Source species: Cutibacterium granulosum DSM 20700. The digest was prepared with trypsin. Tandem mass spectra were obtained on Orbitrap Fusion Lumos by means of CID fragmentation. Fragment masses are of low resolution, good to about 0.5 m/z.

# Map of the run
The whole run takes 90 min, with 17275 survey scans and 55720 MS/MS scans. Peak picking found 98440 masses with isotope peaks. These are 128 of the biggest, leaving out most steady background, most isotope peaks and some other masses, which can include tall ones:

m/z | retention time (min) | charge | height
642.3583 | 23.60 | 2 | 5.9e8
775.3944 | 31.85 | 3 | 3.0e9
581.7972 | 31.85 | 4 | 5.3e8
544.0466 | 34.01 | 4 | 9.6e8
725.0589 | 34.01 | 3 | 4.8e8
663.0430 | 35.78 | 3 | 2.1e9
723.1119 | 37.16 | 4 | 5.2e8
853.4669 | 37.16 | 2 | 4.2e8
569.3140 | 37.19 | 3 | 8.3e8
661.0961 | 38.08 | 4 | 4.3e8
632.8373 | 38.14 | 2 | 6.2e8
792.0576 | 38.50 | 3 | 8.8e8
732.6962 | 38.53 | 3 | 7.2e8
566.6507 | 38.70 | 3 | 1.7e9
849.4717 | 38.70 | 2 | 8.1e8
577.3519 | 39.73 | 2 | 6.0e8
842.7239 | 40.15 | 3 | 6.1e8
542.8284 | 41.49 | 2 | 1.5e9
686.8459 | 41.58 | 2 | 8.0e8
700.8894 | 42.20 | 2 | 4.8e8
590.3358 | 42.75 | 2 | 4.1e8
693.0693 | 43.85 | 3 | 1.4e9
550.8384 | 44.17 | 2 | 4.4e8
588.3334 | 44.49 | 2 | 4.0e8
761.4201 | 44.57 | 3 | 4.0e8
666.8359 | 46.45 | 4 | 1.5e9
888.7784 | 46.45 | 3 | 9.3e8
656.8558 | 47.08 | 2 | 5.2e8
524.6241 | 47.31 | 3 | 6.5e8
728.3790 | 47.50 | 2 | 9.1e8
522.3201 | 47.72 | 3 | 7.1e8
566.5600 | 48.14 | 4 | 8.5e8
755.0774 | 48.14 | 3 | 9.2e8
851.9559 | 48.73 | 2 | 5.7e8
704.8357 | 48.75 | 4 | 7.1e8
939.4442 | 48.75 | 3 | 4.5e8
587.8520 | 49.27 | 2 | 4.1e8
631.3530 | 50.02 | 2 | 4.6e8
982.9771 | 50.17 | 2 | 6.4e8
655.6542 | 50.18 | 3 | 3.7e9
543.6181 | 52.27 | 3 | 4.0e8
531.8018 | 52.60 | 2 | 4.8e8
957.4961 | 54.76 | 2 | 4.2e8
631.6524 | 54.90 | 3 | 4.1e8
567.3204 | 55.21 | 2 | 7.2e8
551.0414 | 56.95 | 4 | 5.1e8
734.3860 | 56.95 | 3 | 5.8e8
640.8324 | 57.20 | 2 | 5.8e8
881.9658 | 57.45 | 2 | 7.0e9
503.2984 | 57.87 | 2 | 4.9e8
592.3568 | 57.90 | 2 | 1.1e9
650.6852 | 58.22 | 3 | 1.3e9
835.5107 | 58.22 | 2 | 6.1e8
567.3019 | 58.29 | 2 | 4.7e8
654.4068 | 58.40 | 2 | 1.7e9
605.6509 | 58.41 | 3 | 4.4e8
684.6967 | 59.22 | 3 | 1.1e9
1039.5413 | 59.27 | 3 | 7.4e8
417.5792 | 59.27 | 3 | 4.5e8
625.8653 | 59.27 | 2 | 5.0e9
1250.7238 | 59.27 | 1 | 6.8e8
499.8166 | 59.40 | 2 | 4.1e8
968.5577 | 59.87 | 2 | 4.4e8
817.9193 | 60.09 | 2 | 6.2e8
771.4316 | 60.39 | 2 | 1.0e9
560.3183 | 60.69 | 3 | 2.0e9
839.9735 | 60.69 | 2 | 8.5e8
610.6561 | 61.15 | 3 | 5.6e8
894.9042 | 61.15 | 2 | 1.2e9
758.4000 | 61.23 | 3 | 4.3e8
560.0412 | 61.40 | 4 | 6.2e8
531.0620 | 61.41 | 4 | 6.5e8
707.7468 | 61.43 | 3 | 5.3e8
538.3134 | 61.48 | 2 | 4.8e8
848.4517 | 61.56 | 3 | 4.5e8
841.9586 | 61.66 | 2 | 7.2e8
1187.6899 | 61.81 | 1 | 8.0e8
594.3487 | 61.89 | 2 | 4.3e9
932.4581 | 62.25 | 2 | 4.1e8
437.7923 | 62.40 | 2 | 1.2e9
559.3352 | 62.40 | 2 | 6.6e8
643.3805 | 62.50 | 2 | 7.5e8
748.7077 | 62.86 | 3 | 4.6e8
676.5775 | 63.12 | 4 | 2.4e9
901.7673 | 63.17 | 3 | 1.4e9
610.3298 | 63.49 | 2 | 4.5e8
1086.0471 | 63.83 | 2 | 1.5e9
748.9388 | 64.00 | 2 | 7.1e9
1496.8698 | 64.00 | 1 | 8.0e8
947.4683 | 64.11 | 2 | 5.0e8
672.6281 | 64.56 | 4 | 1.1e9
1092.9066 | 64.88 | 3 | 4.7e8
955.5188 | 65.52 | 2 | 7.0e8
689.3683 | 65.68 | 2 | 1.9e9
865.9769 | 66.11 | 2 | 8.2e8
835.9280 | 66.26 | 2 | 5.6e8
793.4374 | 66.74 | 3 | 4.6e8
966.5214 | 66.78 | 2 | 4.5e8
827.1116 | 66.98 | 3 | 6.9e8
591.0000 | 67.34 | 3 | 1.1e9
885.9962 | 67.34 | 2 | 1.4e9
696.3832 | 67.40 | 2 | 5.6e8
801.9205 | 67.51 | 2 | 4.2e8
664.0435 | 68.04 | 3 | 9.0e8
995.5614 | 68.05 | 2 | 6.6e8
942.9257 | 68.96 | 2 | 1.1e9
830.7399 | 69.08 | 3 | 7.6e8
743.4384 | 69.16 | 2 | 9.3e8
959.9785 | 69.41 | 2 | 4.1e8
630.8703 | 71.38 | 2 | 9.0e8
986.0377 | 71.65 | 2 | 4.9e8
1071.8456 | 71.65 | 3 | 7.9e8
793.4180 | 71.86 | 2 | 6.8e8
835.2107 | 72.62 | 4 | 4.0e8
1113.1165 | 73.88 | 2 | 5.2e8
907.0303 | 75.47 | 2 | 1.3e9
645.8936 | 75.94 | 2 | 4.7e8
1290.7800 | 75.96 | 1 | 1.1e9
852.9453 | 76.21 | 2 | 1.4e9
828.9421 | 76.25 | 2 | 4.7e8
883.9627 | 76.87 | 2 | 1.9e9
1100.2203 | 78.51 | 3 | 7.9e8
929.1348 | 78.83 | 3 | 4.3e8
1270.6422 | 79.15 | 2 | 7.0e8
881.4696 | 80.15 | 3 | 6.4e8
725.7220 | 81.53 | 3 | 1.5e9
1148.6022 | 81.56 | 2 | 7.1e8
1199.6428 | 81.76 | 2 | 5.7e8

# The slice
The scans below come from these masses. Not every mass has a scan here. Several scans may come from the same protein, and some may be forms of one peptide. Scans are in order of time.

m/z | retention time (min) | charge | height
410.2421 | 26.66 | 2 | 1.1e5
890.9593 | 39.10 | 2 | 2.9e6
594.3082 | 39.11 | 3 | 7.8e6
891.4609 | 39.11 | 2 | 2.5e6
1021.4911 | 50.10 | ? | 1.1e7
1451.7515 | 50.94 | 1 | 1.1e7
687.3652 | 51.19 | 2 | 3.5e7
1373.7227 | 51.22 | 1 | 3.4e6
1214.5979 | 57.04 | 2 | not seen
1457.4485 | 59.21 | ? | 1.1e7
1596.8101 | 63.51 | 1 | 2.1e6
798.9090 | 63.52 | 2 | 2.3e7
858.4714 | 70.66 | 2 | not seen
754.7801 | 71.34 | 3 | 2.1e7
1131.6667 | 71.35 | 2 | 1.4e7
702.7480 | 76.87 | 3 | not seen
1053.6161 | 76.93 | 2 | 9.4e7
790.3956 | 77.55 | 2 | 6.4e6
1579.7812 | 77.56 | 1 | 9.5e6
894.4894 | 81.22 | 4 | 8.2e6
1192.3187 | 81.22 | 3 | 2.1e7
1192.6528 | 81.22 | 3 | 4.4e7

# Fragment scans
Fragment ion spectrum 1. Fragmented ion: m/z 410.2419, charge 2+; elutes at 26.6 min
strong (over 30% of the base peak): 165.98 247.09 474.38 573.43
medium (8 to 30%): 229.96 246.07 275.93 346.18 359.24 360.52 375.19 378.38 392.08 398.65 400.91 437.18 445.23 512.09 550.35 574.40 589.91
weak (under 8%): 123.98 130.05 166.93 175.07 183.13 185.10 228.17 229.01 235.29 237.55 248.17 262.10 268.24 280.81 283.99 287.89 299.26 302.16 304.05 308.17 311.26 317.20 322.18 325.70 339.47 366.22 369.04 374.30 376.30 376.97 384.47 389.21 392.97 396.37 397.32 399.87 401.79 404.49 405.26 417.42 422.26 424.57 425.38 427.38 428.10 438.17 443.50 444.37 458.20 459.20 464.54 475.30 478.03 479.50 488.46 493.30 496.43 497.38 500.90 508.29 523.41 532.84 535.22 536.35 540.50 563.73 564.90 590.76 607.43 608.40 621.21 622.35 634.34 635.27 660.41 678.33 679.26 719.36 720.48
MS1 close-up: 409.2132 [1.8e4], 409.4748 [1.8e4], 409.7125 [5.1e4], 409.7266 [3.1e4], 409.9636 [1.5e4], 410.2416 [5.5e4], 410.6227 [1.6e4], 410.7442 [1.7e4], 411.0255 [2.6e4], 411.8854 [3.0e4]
Candidates, best first:
#1 VM[Oxidation]VVLSR | near certain
Protein: NDP-hexose 4-ketoreductase (H641_05250, U1FCJ5)
Annotation: {"175.07": "y1", "247.09": "b2", "262.10": "y2", "346.18": "b3", "375.19": "y3", "376.30": "y3 13C", "445.23": "b4", "474.38": "y4", "475.30": "y4 13C", "573.43": "y5", "574.40": "y5 13C", "720.48": "y6"}

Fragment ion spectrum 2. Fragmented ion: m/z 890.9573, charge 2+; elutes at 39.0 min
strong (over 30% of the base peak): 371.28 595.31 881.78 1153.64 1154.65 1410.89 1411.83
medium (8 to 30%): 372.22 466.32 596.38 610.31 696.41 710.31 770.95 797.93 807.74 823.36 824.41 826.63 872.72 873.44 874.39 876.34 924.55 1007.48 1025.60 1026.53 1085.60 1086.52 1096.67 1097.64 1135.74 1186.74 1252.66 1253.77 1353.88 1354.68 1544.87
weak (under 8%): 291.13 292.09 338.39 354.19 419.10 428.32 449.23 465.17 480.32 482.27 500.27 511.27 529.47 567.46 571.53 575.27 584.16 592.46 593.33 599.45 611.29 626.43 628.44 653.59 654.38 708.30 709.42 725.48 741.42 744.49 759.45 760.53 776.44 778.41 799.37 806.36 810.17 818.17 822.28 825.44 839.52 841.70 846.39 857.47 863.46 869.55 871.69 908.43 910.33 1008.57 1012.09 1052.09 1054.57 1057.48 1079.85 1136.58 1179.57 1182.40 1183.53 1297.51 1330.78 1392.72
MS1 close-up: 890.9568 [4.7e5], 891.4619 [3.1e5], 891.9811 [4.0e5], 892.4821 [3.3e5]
Candidates, best first:
#1 GELQTVGATTLDEYRK | near certain
Protein: NDP-hexose 4-ketoreductase (H641_05250, U1FCJ5)
Annotation: {"428.32": "b4", "449.23": "y3-NH3", "466.32": "y3", "511.27": "b5-H2O", "529.47": "b5", "595.31": "y4", "596.38": "y4 13C", "610.31": "b6-H2O", "628.44": "b6", "710.31": "y5", "797.93": "y14^2", "806.36": "y6-NH3", "823.36": "y6", "824.41": "y6 13C", "839.52": "b9-H2O", "857.47": "b9", "881.78": "precursor-H2O^2", "924.55": "y7", "1007.48": "y8-H2O", "1025.60": "y8", "1026.53": "y8 13C", "1054.57": "b11-NH3", "1096.67": "y9", "1135.74": "y10-H2O", "1153.64": "y10", "1154.65": "y10 13C", "1186.74": "b12", "1252.66": "y11", "1253.77": "y11 13C", "1353.88": "y12"}

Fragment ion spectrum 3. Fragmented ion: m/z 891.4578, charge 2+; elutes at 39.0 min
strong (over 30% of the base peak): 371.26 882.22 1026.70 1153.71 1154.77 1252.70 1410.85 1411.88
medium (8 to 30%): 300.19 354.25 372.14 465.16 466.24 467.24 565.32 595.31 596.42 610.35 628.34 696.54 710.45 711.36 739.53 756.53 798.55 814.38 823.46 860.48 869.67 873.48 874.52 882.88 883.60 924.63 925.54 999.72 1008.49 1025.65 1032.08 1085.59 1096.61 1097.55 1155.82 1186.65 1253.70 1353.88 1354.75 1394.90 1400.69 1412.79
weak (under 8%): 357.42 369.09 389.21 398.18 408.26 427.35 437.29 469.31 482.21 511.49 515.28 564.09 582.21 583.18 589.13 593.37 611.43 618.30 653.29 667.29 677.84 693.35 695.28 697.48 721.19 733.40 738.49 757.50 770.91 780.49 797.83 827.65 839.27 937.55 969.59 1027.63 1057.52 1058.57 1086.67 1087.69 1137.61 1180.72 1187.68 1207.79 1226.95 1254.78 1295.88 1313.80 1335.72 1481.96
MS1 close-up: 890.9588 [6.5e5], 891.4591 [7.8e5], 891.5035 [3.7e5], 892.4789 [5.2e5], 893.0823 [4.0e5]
Candidates, best first:
#1 GELQTVGATTLDEYRK as its M+1 isotope | near certain
Protein: NDP-hexose 4-ketoreductase (H641_05250, U1FCJ5)
Annotation: {"300.19": "b3", "466.24": "y3", "511.49": "b5-H2O", "595.31": "y4", "596.42": "y4 13C", "610.35": "b6-H2O", "628.34": "b6", "693.35": "y5-NH3", "710.45": "y5", "738.49": "b8-H2O", "739.53": "b8-NH3", "756.53": "b8", "823.46": "y6", "882.22": "precursor-H2O^2", "924.63": "y7", "925.54": "y7 13C", "1025.65": "y8", "1096.61": "y9", "1097.55": "y9 13C", "1153.71": "y10", "1186.65": "b12", "1187.68": "b12 13C", "1252.70": "y11", "1253.70": "y11 13C", "1335.72": "y12-H2O", "1353.88": "y12", "1481.96": "y13"}

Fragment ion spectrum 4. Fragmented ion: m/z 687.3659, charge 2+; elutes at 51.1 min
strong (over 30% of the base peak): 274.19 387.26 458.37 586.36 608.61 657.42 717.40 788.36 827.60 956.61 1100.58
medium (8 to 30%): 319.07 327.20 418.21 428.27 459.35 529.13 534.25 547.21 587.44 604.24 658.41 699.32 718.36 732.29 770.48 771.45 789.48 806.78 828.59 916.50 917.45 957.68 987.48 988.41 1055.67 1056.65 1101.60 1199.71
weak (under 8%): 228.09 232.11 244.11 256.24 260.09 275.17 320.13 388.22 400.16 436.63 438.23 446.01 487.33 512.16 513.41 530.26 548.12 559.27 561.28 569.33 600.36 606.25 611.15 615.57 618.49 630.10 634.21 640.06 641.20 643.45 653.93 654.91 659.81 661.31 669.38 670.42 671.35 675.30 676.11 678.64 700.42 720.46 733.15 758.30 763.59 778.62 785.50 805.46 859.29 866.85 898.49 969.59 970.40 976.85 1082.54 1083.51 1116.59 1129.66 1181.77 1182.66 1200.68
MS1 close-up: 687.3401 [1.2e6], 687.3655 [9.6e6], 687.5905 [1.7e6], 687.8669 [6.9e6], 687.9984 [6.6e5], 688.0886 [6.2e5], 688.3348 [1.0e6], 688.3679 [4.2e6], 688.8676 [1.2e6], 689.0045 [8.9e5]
Candidates, best first:
#1 SAC[Carbamidomethyl]VEGLAQAIVR | near certain
Protein: NDP-hexose 4-ketoreductase (H641_05250, U1FCJ5)
Annotation: {"256.24": "y2-H2O", "274.19": "y2", "319.07": "b3", "387.26": "y3", "388.22": "y3 13C", "400.16": "b4-H2O", "418.21": "b4", "458.37": "y4", "459.35": "y4 13C", "547.21": "b5", "548.12": "b5 13C", "569.33": "y5-NH3", "586.36": "y5", "587.44": "y5 13C", "604.24": "b6", "608.61": "y11^2", "657.42": "y6", "658.41": "y6 13C", "699.32": "b7-H2O", "700.42": "b7-H2O 13C", "717.40": "b7", "718.36": "b7 13C", "770.48": "y7", "771.45": "y7 13C", "788.36": "b8", "789.48": "b8 13C", "827.60": "y8", "828.59": "y8 13C", "898.49": "b9-H2O", "916.50": "b9", "917.45": "b9 13C", "956.61": "y9", "957.68": "y9 13C", "987.48": "b10", "988.41": "b10 13C", "1055.67": "y10", "1056.65": "y10 13C", "1082.54": "b11-H2O", "1083.51": "b11-NH3", "1100.58": "b11", "1101.60": "b11 13C", "1182.66": "b12-NH3", "1199.71": "b12", "1200.68": "b12 13C"}

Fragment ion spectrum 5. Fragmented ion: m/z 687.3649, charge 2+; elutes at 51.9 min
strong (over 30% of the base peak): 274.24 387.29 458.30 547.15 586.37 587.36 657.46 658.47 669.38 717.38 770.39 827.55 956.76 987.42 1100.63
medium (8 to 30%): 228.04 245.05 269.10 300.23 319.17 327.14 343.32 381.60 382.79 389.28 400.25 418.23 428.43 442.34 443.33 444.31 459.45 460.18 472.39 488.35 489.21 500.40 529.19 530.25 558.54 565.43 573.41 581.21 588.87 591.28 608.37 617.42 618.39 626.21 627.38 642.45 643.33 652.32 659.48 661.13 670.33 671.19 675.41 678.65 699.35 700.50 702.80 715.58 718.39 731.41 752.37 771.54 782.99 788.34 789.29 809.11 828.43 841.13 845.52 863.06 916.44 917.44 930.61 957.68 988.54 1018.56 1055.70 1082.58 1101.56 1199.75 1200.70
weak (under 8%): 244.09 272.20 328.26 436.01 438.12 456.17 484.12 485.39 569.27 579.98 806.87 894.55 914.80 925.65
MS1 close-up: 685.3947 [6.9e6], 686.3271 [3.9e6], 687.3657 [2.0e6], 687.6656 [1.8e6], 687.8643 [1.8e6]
Same precursor as scan 4. Recurring here: scan 4's y3, y4, y5, y6, y8, y9, y10 and y11^2.
Candidates, best first:
#1 SAC[Carbamidomethyl]VEGLAQAIVR | near certain
Protein: NDP-hexose 4-ketoreductase (H641_05250, U1FCJ5)
Annotation: {"274.24": "y2", "319.17": "b3", "387.29": "y3", "400.25": "b4-H2O", "418.23": "b4", "458.30": "y4", "459.45": "y4 13C", "529.19": "b5-H2O", "547.15": "b5", "569.27": "y5-NH3", "586.37": "y5", "587.36": "y5 13C", "608.37": "y11^2", "657.46": "y6", "658.47": "y6 13C", "678.65": "precursor-H2O^2", "699.35": "b7-H2O", "717.38": "b7", "718.39": "b7 13C", "770.39": "y7 or b8-H2O", "788.34": "b8", "789.29": "b8 13C", "827.55": "y8", "828.43": "y8 13C", "916.44": "b9", "956.76": "y9", "957.68": "y9 13C", "987.42": "b10", "988.54": "b10 13C", "1055.70": "y10", "1082.58": "b11-H2O", "1100.63": "b11", "1101.56": "b11 13C"}

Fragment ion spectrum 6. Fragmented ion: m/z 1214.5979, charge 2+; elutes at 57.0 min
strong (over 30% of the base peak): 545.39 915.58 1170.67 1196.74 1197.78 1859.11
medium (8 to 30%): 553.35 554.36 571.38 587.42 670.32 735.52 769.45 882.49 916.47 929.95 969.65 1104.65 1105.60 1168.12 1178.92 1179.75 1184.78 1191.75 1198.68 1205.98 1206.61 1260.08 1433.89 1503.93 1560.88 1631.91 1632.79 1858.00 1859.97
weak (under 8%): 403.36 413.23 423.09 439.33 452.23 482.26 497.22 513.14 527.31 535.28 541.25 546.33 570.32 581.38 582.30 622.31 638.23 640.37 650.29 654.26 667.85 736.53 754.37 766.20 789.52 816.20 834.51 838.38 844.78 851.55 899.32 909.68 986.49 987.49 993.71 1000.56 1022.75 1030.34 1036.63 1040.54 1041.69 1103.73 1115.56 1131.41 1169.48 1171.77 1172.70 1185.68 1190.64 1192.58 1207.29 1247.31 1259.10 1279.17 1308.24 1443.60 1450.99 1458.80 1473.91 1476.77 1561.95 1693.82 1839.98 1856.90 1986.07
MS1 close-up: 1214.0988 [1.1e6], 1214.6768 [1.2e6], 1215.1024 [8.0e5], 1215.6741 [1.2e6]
Candidates, best first:
#1 QAATAGAPEAGPSQ[Deamidated]SPATVLDQFGR | toss-up
Protein: NDP-hexose 4-ketoreductase (H641_05250, U1FCJ5), if the peptide is right
Annotation: {"482.26": "b6-H2O", "553.35": "b7-H2O", "571.38": "b7", "622.31": "y5", "640.37": "a8", "650.29": "b8-H2O", "735.52": "y6", "736.53": "y6 13C", "769.45": "a9", "834.51": "y7", "851.55": "b10-NH3", "929.95": "y18^2", "993.71": "y20^2", "1022.75": "b12", "1103.73": "y10", "1190.64": "y11", "1205.98": "precursor-H2O^2", "1476.77": "b17-NH3", "1503.93": "y14", "1560.88": "y15", "1561.95": "y15 13C", "1631.91": "y16", "1632.79": "y16 13C", "1693.82": "b19", "1839.98": "y18-H2O", "1858.00": "y18", "1986.07": "y20"}

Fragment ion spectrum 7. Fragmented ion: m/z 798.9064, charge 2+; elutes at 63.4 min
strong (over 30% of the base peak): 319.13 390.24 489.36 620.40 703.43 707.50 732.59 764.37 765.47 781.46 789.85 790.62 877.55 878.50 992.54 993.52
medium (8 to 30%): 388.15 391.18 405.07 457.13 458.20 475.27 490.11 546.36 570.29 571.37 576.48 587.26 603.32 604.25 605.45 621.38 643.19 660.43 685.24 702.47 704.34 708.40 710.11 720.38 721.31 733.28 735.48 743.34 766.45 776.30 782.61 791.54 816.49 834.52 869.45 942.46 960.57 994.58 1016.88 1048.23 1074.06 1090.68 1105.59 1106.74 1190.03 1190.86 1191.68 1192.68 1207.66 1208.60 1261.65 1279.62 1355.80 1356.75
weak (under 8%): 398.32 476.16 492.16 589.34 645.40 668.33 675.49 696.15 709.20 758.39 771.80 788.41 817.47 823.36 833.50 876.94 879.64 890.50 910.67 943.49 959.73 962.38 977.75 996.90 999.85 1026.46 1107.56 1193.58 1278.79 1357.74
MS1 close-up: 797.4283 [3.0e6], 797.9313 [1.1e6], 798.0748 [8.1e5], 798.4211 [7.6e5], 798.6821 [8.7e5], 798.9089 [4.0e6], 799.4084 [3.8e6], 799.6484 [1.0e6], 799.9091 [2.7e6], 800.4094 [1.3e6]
Candidates, best first:
#1 QIYSLDLGSMVAGSR | near certain
Protein: NDP-hexose 4-ketoreductase (H641_05250, U1FCJ5)
Annotation: {"319.13": "y3", "390.24": "y4", "391.18": "y4 13C", "475.27": "b4-NH3", "489.36": "y5", "603.32": "y6-NH3", "604.25": "y6-NH3 13C", "605.45": "b5", "620.40": "y6", "621.38": "y6 13C", "702.47": "b6-H2O", "703.43": "b6-NH3", "704.34": "b6-NH3 13C", "707.50": "y7", "708.40": "y7 13C", "720.38": "b6", "721.31": "b6 13C", "764.37": "y8", "765.47": "y8 13C", "789.85": "precursor-H2O^2", "816.49": "b7-NH3", "817.47": "b7-NH3 13C", "833.50": "b7", "877.55": "y9", "890.50": "b8", "960.57": "b9-NH3", "992.54": "y10", "1090.68": "b10-H2O", "1105.59": "y11", "1106.74": "y11 13C", "1192.68": "y12", "1193.58": "y12 13C", "1207.66": "b11", "1261.65": "b12-NH3", "1278.79": "b12", "1355.80": "y13"}

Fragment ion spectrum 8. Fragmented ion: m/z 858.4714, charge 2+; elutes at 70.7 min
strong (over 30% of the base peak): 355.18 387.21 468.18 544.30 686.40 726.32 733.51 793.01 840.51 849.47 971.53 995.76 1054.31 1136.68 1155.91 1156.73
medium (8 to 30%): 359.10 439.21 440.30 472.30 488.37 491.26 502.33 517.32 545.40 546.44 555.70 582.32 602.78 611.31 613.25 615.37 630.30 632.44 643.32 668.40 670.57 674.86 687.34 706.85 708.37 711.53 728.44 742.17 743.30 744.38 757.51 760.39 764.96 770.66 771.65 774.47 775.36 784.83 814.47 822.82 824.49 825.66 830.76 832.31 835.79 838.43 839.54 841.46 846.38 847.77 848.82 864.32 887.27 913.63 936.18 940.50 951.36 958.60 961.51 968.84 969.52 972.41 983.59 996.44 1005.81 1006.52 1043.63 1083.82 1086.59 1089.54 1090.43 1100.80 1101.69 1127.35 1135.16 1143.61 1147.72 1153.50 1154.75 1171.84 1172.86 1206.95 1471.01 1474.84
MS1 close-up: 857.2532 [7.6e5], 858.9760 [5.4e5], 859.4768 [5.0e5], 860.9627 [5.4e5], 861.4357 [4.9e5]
Candidates, best first:
#1 ITITDEAITAAANLAAR as its M+1 isotope | likely
Protein: NDP-hexose 4-ketoreductase (H641_05250, U1FCJ5), if the peptide is right
Annotation: {"544.30": "y5 or b5", "615.37": "y6", "668.40": "y7-H2O", "686.40": "y7", "687.34": "y7 13C", "726.32": "b7-H2O", "744.38": "b7", "757.51": "y8", "839.54": "b8-H2O", "940.50": "b9-H2O", "958.60": "b9", "971.53": "y10", "972.41": "y10 13C"}

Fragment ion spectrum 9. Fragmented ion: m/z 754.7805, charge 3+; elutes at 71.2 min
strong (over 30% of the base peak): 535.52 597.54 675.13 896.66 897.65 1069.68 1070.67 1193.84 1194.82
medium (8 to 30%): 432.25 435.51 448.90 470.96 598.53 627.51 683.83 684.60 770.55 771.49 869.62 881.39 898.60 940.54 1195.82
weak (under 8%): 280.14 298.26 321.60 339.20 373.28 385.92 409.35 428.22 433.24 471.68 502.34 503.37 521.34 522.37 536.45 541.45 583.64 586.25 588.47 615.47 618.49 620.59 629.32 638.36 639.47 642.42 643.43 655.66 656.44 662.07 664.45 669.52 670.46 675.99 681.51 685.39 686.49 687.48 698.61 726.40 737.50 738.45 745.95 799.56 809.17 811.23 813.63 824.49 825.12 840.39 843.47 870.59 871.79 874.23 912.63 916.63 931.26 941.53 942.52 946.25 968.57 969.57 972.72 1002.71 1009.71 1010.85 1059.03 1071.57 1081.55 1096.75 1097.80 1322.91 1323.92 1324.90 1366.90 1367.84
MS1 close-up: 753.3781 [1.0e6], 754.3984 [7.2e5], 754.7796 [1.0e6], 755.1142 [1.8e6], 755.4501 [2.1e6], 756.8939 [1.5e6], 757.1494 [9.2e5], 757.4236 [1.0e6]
Candidates, best first:
#1 RFQPIQVAEPSIPLAIEILK | near certain
Protein: NDP-hexose 4-ketoreductase (H641_05250, U1FCJ5)
Annotation: {"373.28": "y3", "432.25": "b3", "435.51": "b7^2", "448.90": "y8^2", "470.96": "b8^2", "502.34": "y4", "535.52": "b9^2", "597.54": "y11^2", "615.47": "y5", "627.51": "b11^2", "642.42": "b5", "643.43": "b5 13C", "662.07": "y12^2", "669.52": "y6-NH3", "675.13": "b12-H2O^2", "683.83": "b12^2", "686.49": "y6", "770.55": "b6", "799.56": "y7", "869.62": "b7", "870.59": "b7 13C", "881.39": "b16^2", "896.66": "y8", "897.65": "y8 13C", "940.54": "b8", "1009.71": "y9", "1010.85": "y9 13C", "1069.68": "b9", "1070.67": "b9 13C", "1096.75": "y10", "1097.80": "y10 13C", "1193.84": "y11", "1194.82": "y11 13C", "1322.91": "y12", "1323.92": "y12 13C", "1366.90": "b12", "1367.84": "b12 13C"}

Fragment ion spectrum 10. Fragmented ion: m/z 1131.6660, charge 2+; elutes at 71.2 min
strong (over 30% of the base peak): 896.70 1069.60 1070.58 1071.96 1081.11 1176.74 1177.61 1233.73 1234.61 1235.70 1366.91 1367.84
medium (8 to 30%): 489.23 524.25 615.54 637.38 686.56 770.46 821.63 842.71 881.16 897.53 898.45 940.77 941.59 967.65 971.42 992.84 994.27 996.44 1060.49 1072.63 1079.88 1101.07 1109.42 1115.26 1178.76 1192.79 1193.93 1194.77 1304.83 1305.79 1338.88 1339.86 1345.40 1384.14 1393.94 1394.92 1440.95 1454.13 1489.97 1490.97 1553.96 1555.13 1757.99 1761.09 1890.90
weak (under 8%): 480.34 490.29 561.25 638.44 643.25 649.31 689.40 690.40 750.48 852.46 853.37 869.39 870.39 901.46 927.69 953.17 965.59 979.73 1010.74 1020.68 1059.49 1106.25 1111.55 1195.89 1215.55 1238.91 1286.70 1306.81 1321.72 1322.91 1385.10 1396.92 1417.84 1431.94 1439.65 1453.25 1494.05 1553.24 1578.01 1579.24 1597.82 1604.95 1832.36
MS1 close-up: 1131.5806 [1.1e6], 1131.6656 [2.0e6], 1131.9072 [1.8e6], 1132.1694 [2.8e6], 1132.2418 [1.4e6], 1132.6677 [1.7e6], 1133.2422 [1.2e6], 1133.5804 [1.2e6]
Same neutral mass as scan 9, at another charge and at about the same time. Recurring here: scan 9's b9, b12, b16^2, y5, y6, y8, y11 and y12.
Candidates, best first:
#1 RFQPIQVAEPSIPLAIEILK | very likely
Protein: NDP-hexose 4-ketoreductase (H641_05250, U1FCJ5)
Annotation: {"615.54": "y5", "686.56": "y6", "770.46": "b6", "852.46": "b7-NH3", "881.16": "b16^2", "896.70": "y8", "897.53": "y8 13C", "940.77": "b8", "971.42": "y18-H2O^2", "992.84": "y9-NH3", "1069.60": "b9", "1070.58": "b9 13C", "1079.88": "y10-NH3", "1193.93": "y11", "1304.83": "y12-H2O", "1305.79": "y12-H2O 13C", "1322.91": "y12", "1338.88": "a12", "1366.91": "b12", "1367.84": "b12 13C", "1393.94": "y13", "1394.92": "y13 13C", "1761.09": "b16"}

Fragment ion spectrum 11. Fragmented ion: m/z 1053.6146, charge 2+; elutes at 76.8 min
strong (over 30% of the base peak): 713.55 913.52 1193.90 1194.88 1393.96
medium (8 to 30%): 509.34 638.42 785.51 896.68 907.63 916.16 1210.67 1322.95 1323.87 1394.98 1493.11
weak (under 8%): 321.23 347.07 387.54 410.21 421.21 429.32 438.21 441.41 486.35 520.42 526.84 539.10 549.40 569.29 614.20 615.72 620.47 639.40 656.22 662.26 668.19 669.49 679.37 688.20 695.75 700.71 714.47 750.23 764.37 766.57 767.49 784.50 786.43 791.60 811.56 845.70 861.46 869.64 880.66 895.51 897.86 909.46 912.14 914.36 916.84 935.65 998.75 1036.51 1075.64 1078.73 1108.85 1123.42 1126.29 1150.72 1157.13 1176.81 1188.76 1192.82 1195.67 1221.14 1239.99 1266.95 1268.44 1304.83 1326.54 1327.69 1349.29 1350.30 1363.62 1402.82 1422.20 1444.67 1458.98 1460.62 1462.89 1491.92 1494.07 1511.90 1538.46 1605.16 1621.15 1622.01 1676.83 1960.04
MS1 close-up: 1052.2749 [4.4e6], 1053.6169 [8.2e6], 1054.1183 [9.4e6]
Relative to scan 10, the neutral mass is about 156.10 Da lighter. The peaks in common include scan 10's y8, y11, y12 and y13. Shifted by that mass: scan 10's b8 to 784.50 (b7 here), b9 to 913.52 (b8 here), b12 to 1210.67 (b11 here), b16 to 1605.16 (b15 here).
Candidates, best first:
#1 FQPIQVAEPSIPLAIEILK | near certain
Protein: NDP-hexose 4-ketoreductase (H641_05250, U1FCJ5)
Annotation: {"486.35": "b4", "669.49": "y6-NH3", "713.55": "b6", "714.47": "b6 13C", "766.57": "b7-H2O", "767.49": "b7-NH3", "784.50": "b7", "895.51": "b8-H2O", "896.68": "y8", "897.86": "y8 13C", "913.52": "b8", "914.36": "b8 13C", "916.16": "y17^2", "1078.73": "y10-H2O", "1176.81": "y11-NH3", "1192.82": "b11-H2O", "1193.90": "y11", "1194.88": "y11 13C", "1210.67": "b11", "1304.83": "y12-H2O", "1322.95": "y12", "1323.87": "y12 13C", "1393.96": "y13", "1394.98": "y13 13C", "1402.82": "b13-H2O", "1491.92": "b14", "1493.11": "y14", "1494.07": "y14 13C", "1605.16": "b15", "1621.15": "y15", "1622.01": "y15 13C"}

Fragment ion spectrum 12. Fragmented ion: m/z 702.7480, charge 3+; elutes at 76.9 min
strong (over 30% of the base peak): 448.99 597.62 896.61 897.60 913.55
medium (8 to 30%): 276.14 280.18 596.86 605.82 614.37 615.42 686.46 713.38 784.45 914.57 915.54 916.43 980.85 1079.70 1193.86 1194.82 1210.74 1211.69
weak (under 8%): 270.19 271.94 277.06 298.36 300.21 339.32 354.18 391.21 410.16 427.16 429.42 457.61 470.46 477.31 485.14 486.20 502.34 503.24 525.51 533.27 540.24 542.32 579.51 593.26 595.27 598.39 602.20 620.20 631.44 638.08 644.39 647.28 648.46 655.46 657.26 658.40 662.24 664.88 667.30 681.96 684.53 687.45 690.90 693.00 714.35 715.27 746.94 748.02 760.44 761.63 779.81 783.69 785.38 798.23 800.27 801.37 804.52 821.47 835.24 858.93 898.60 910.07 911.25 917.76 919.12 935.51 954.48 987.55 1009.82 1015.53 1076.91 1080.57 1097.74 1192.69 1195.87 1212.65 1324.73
The same neutral mass as scan 11, in a different charge state and at about the same time. Shared peaks include scan 11's b6, b7, b8, b11, y8 and y11.
Candidates, best first:
#1 FQPIQVAEPSIPLAIEILK | near certain
Protein: NDP-hexose 4-ketoreductase (H641_05250, U1FCJ5)
Annotation: {"276.14": "b2", "448.99": "y8^2", "502.34": "y4", "503.24": "y4 13C", "596.86": "b11-H2O^2", "597.62": "y11^2", "605.82": "b11^2", "614.37": "b5", "615.42": "y5", "686.46": "y6", "687.45": "y6 13C", "713.38": "b6", "714.35": "b6 13C", "784.45": "b7", "785.38": "b7 13C", "896.61": "y8", "897.60": "y8 13C", "913.55": "b8", "914.57": "b8 13C", "980.85": "b18^2", "1009.82": "y9", "1079.70": "y10-NH3", "1193.86": "y11", "1194.82": "y11 13C", "1210.74": "b11", "1211.69": "b11 13C"}

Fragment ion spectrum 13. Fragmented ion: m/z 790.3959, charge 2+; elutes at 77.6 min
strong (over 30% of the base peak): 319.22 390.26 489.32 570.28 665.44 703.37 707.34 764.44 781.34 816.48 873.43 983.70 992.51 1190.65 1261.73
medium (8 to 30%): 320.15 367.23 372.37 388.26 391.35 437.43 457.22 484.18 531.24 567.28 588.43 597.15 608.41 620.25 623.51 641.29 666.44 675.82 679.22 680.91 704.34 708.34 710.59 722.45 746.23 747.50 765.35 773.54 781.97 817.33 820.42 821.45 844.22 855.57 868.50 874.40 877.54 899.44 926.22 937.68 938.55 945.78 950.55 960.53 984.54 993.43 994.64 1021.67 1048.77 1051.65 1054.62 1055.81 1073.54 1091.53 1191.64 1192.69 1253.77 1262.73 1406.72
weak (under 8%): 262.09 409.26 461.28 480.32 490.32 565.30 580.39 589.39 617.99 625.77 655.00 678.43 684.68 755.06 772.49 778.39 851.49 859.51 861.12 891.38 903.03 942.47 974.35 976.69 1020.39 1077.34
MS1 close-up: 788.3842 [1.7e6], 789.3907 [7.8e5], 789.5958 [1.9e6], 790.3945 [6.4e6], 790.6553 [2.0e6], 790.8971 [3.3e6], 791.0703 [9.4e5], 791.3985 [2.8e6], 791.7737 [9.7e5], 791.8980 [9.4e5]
Compared with scan 7, this peptide measures about 17.02 Da lighter. Shared peaks include scan 7's y4, y5, y6, y7, y8, y9, y10 and y12. Moved by the same mass: that scan's b5 to 588.43, b6 to 703.37, b7 to 816.48, b8 to 873.43, b11 to 1190.65.
Candidates, best first:
#1 [Gln->pyro-Glu]-QIYSLDLGSMVAGSR | near certain
Protein: NDP-hexose 4-ketoreductase (H641_05250, U1FCJ5)
Annotation: {"262.09": "y2", "319.22": "y3", "388.26": "b3", "390.26": "y4", "391.35": "y4 13C", "457.22": "b4-H2O", "489.32": "y5", "490.32": "y5 13C", "570.28": "b5-H2O", "588.43": "b5", "589.39": "b5 13C", "597.15": "y12^2", "620.25": "y6", "678.43": "y13^2", "703.37": "b6", "704.34": "b6 13C", "707.34": "y7", "708.34": "y7 13C", "764.44": "y8", "765.35": "y8 13C", "781.34": "precursor-H2O^2", "816.48": "b7", "817.33": "b7 13C", "859.51": "y9-H2O", "873.43": "b8", "874.40": "b8 13C", "877.54": "y9", "942.47": "b9-H2O", "960.53": "b9", "992.51": "y10", "993.43": "y10 13C", "1073.54": "b10-H2O", "1091.53": "b10", "1190.65": "b11", "1191.64": "b11 13C", "1192.69": "y12", "1261.73": "b12", "1262.73": "b12 13C"}

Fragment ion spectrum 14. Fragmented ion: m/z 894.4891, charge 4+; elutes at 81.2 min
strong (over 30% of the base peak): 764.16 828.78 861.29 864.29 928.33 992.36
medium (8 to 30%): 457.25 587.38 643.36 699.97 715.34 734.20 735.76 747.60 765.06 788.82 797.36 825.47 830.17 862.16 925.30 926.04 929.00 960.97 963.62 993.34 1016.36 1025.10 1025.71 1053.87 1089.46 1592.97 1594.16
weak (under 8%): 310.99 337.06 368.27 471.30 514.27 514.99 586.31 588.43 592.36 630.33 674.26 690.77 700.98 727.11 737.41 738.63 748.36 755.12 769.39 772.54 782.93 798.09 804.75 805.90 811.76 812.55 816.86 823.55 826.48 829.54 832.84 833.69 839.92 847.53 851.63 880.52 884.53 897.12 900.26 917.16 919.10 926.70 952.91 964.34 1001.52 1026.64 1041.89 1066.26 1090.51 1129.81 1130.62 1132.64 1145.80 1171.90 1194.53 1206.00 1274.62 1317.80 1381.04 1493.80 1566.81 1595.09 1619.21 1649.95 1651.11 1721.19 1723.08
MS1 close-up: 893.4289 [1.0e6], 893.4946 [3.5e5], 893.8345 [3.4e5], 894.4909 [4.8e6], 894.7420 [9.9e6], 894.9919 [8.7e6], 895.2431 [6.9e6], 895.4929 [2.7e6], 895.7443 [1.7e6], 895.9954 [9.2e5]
Candidates, best first:
#1 GDIILFIDEIHNLVGAGAAEGAIDAASILKPMLAR | near certain
Protein: NDP-hexose 4-ketoreductase (H641_05250, U1FCJ5)
Annotation: {"587.38": "y5", "588.43": "y5 13C", "643.36": "y12^2", "699.97": "y13^2", "715.34": "y6", "735.76": "y14^2", "747.60": "b13^2", "764.16": "y15^2", "772.54": "b7", "797.36": "b14^2", "825.47": "b15^2", "828.78": "y7 or y16^2", "861.29": "b16^2", "864.29": "y17^2", "925.30": "b18^2", "928.33": "y19^2", "960.97": "b19^2", "963.62": "y20^2", "992.36": "y21^2", "1025.10": "b20^2", "1053.87": "b21^2 or y31-H2O^3", "1089.46": "b22^2 or y23-H2O^2", "1129.81": "b10", "1130.62": "b10 13C", "1145.80": "b23^2", "1317.80": "b27^2", "1493.80": "b13", "1592.97": "b14", "1594.16": "b14 13C", "1649.95": "b15"}

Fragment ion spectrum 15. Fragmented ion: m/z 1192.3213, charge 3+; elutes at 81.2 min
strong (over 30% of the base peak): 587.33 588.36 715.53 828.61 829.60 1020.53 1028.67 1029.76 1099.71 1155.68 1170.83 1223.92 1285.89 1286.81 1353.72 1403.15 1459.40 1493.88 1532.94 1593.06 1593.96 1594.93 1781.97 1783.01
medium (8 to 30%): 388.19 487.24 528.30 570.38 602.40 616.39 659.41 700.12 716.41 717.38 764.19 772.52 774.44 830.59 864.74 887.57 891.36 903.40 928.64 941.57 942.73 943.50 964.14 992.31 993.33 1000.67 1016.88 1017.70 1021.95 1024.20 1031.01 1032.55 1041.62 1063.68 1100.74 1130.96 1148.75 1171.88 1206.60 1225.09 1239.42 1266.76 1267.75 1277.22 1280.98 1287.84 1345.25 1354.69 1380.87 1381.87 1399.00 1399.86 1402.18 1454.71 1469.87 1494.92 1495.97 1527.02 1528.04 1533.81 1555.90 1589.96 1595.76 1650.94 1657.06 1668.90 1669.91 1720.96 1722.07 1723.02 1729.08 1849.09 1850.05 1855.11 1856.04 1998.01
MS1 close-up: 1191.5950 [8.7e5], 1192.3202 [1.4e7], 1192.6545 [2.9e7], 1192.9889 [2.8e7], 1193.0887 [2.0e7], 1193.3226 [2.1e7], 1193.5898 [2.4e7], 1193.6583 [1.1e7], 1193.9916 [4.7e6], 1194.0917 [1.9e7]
The same neutral mass as scan 14, at another charge and at about the same time. Shared peaks include scan 14's b7, b13, b14, y5, y6, y13^2, y15^2 and y21^2.
Candidates, best first:
#1 GDIILFIDEIHNLVGAGAAEGAIDAASILKPMLAR | near certain
Protein: NDP-hexose 4-ketoreductase (H641_05250, U1FCJ5)
Annotation: {"570.38": "y5-NH3", "587.33": "y5", "588.36": "y5 13C", "659.41": "b6", "700.12": "y13^2", "715.53": "y6", "716.41": "y6 13C", "764.19": "y15^2", "772.52": "b7", "828.61": "y7", "887.57": "b8", "941.57": "y8", "992.31": "y21^2", "1028.67": "y9", "1041.62": "y22^2", "1099.71": "y10", "1100.74": "y10 13C", "1170.83": "y11", "1171.88": "y11 13C", "1223.92": "y25^2", "1266.76": "b11", "1285.89": "y12", "1286.81": "y12 13C", "1380.87": "b12 or y13-H2O", "1381.87": "y13-NH3", "1399.00": "y13", "1399.86": "y13 13C", "1469.87": "y14", "1493.88": "b13", "1527.02": "y15", "1528.04": "y15 13C", "1593.06": "b14", "1720.96": "b16", "1722.07": "b16 13C", "1849.09": "b18", "1850.05": "b18 13C", "1855.11": "y19", "1856.04": "y19 13C"}

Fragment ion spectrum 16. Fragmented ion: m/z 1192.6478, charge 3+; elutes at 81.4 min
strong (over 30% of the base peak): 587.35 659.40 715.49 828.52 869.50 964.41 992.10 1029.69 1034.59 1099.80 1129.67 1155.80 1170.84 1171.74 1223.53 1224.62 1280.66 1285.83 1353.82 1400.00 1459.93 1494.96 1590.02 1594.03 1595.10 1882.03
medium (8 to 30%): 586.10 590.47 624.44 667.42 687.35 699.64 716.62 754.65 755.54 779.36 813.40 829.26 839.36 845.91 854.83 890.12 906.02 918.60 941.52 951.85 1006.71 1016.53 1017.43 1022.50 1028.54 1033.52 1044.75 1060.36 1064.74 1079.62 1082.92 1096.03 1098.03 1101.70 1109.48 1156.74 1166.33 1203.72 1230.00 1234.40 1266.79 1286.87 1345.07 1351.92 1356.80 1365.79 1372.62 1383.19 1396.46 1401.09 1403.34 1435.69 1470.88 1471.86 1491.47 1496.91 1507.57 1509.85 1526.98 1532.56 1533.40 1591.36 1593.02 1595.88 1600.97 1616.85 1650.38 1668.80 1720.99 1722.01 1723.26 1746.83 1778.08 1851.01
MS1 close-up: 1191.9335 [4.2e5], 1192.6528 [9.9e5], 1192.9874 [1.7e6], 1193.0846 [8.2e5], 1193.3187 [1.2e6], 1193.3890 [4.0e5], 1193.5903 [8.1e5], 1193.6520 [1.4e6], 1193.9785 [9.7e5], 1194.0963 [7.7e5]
Relative to scan 15, this peptide measures about 0.98 Da heavier. Recurring here: that scan's y7, y8, y9, y10, y11, y12, y15 and y21^2.
Candidates, best first:
#1 GDIILFIDEIHN[Deamidated]LVGAGAAEGAIDAASILKPMLAR | very likely
#2 GDIILFIDEIHNLVGAGAAEGAIDAASILKPMLAR as its M+1 isotope | long shot
Either deamidation, or the instrument picked a heavier isotope.
Protein: NDP-hexose 4-ketoreductase (H641_05250, U1FCJ5)
Annotation, taking the likeliest candidate: {"586.10": "y11^2", "587.35": "y5", "659.40": "b6", "715.49": "y6", "716.62": "y6 13C", "828.52": "y7", "869.50": "b8-H2O", "890.12": "b17^2", "941.52": "y8", "992.10": "y21^2", "1022.50": "y30^3", "1028.54": "y9", "1029.69": "b31^3", "1098.03": "y32^3 or y23^2", "1099.80": "y10", "1129.67": "b10", "1155.80": "y24^2", "1170.84": "y11", "1171.74": "y11 13C", "1203.72": "b24^2", "1266.79": "b11", "1280.66": "y26^2", "1285.83": "y12", "1286.87": "y12 13C", "1494.96": "b13", "1526.98": "y15", "1594.03": "b14", "1595.10": "b14 13C"}

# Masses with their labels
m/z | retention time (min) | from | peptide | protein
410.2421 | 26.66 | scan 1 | VM[Oxidation]VVLSR | NDP-hexose 4-ketoreductase (U1FCJ5)
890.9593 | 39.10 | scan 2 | GELQTVGATTLDEYRK | NDP-hexose 4-ketoreductase (U1FCJ5)
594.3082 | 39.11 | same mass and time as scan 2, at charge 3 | GELQTVGATTLDEYRK | NDP-hexose 4-ketoreductase (U1FCJ5)
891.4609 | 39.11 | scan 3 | GELQTVGATTLDEYRK as its M+1 isotope | NDP-hexose 4-ketoreductase (U1FCJ5)
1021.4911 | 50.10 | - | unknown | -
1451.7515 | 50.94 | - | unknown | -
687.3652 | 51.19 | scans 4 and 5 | SAC[Carbamidomethyl]VEGLAQAIVR | NDP-hexose 4-ketoreductase (U1FCJ5)
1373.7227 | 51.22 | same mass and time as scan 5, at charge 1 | SAC[Carbamidomethyl]VEGLAQAIVR | NDP-hexose 4-ketoreductase (U1FCJ5)
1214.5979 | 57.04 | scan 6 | QAATAGAPEAGPSQ[Deamidated]SPATVLDQFGR (only a guess) | NDP-hexose 4-ketoreductase (U1FCJ5), if the peptide is right
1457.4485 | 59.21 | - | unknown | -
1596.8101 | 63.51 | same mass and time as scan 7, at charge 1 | QIYSLDLGSMVAGSR | NDP-hexose 4-ketoreductase (U1FCJ5)
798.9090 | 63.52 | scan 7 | QIYSLDLGSMVAGSR | NDP-hexose 4-ketoreductase (U1FCJ5)
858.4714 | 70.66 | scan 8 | ITITDEAITAAANLAAR as its M+1 isotope (uncertain) | NDP-hexose 4-ketoreductase (U1FCJ5), if the peptide is right
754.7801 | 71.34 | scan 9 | RFQPIQVAEPSIPLAIEILK | NDP-hexose 4-ketoreductase (U1FCJ5)
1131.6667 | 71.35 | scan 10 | RFQPIQVAEPSIPLAIEILK | NDP-hexose 4-ketoreductase (U1FCJ5)
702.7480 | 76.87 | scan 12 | FQPIQVAEPSIPLAIEILK | NDP-hexose 4-ketoreductase (U1FCJ5)
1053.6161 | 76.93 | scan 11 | FQPIQVAEPSIPLAIEILK | NDP-hexose 4-ketoreductase (U1FCJ5)
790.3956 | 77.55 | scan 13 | [Gln->pyro-Glu]-QIYSLDLGSMVAGSR | NDP-hexose 4-ketoreductase (U1FCJ5)
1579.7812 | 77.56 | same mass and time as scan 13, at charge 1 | [Gln->pyro-Glu]-QIYSLDLGSMVAGSR | NDP-hexose 4-ketoreductase (U1FCJ5)
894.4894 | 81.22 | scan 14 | GDIILFIDEIHNLVGAGAAEGAIDAASILKPMLAR | NDP-hexose 4-ketoreductase (U1FCJ5)
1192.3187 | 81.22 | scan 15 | GDIILFIDEIHNLVGAGAAEGAIDAASILKPMLAR | NDP-hexose 4-ketoreductase (U1FCJ5)
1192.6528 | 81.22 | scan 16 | GDIILFIDEIHN[Deamidated]LVGAGAAEGAIDAASILKPMLAR | NDP-hexose 4-ketoreductase (U1FCJ5)

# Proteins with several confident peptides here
- Scans 1, 2, 3, 4, 5, 7, 9, 10, 11, 12, 13, 14, 15 and 16: 7 peptides of NDP-hexose 4-ketoreductase (H641_05250, U1FCJ5). These scans cover residues 197-203, 220-232, 243-257, 277-327 and 338-357 of its 842 residues. Scans 6 and 8 may belong here too.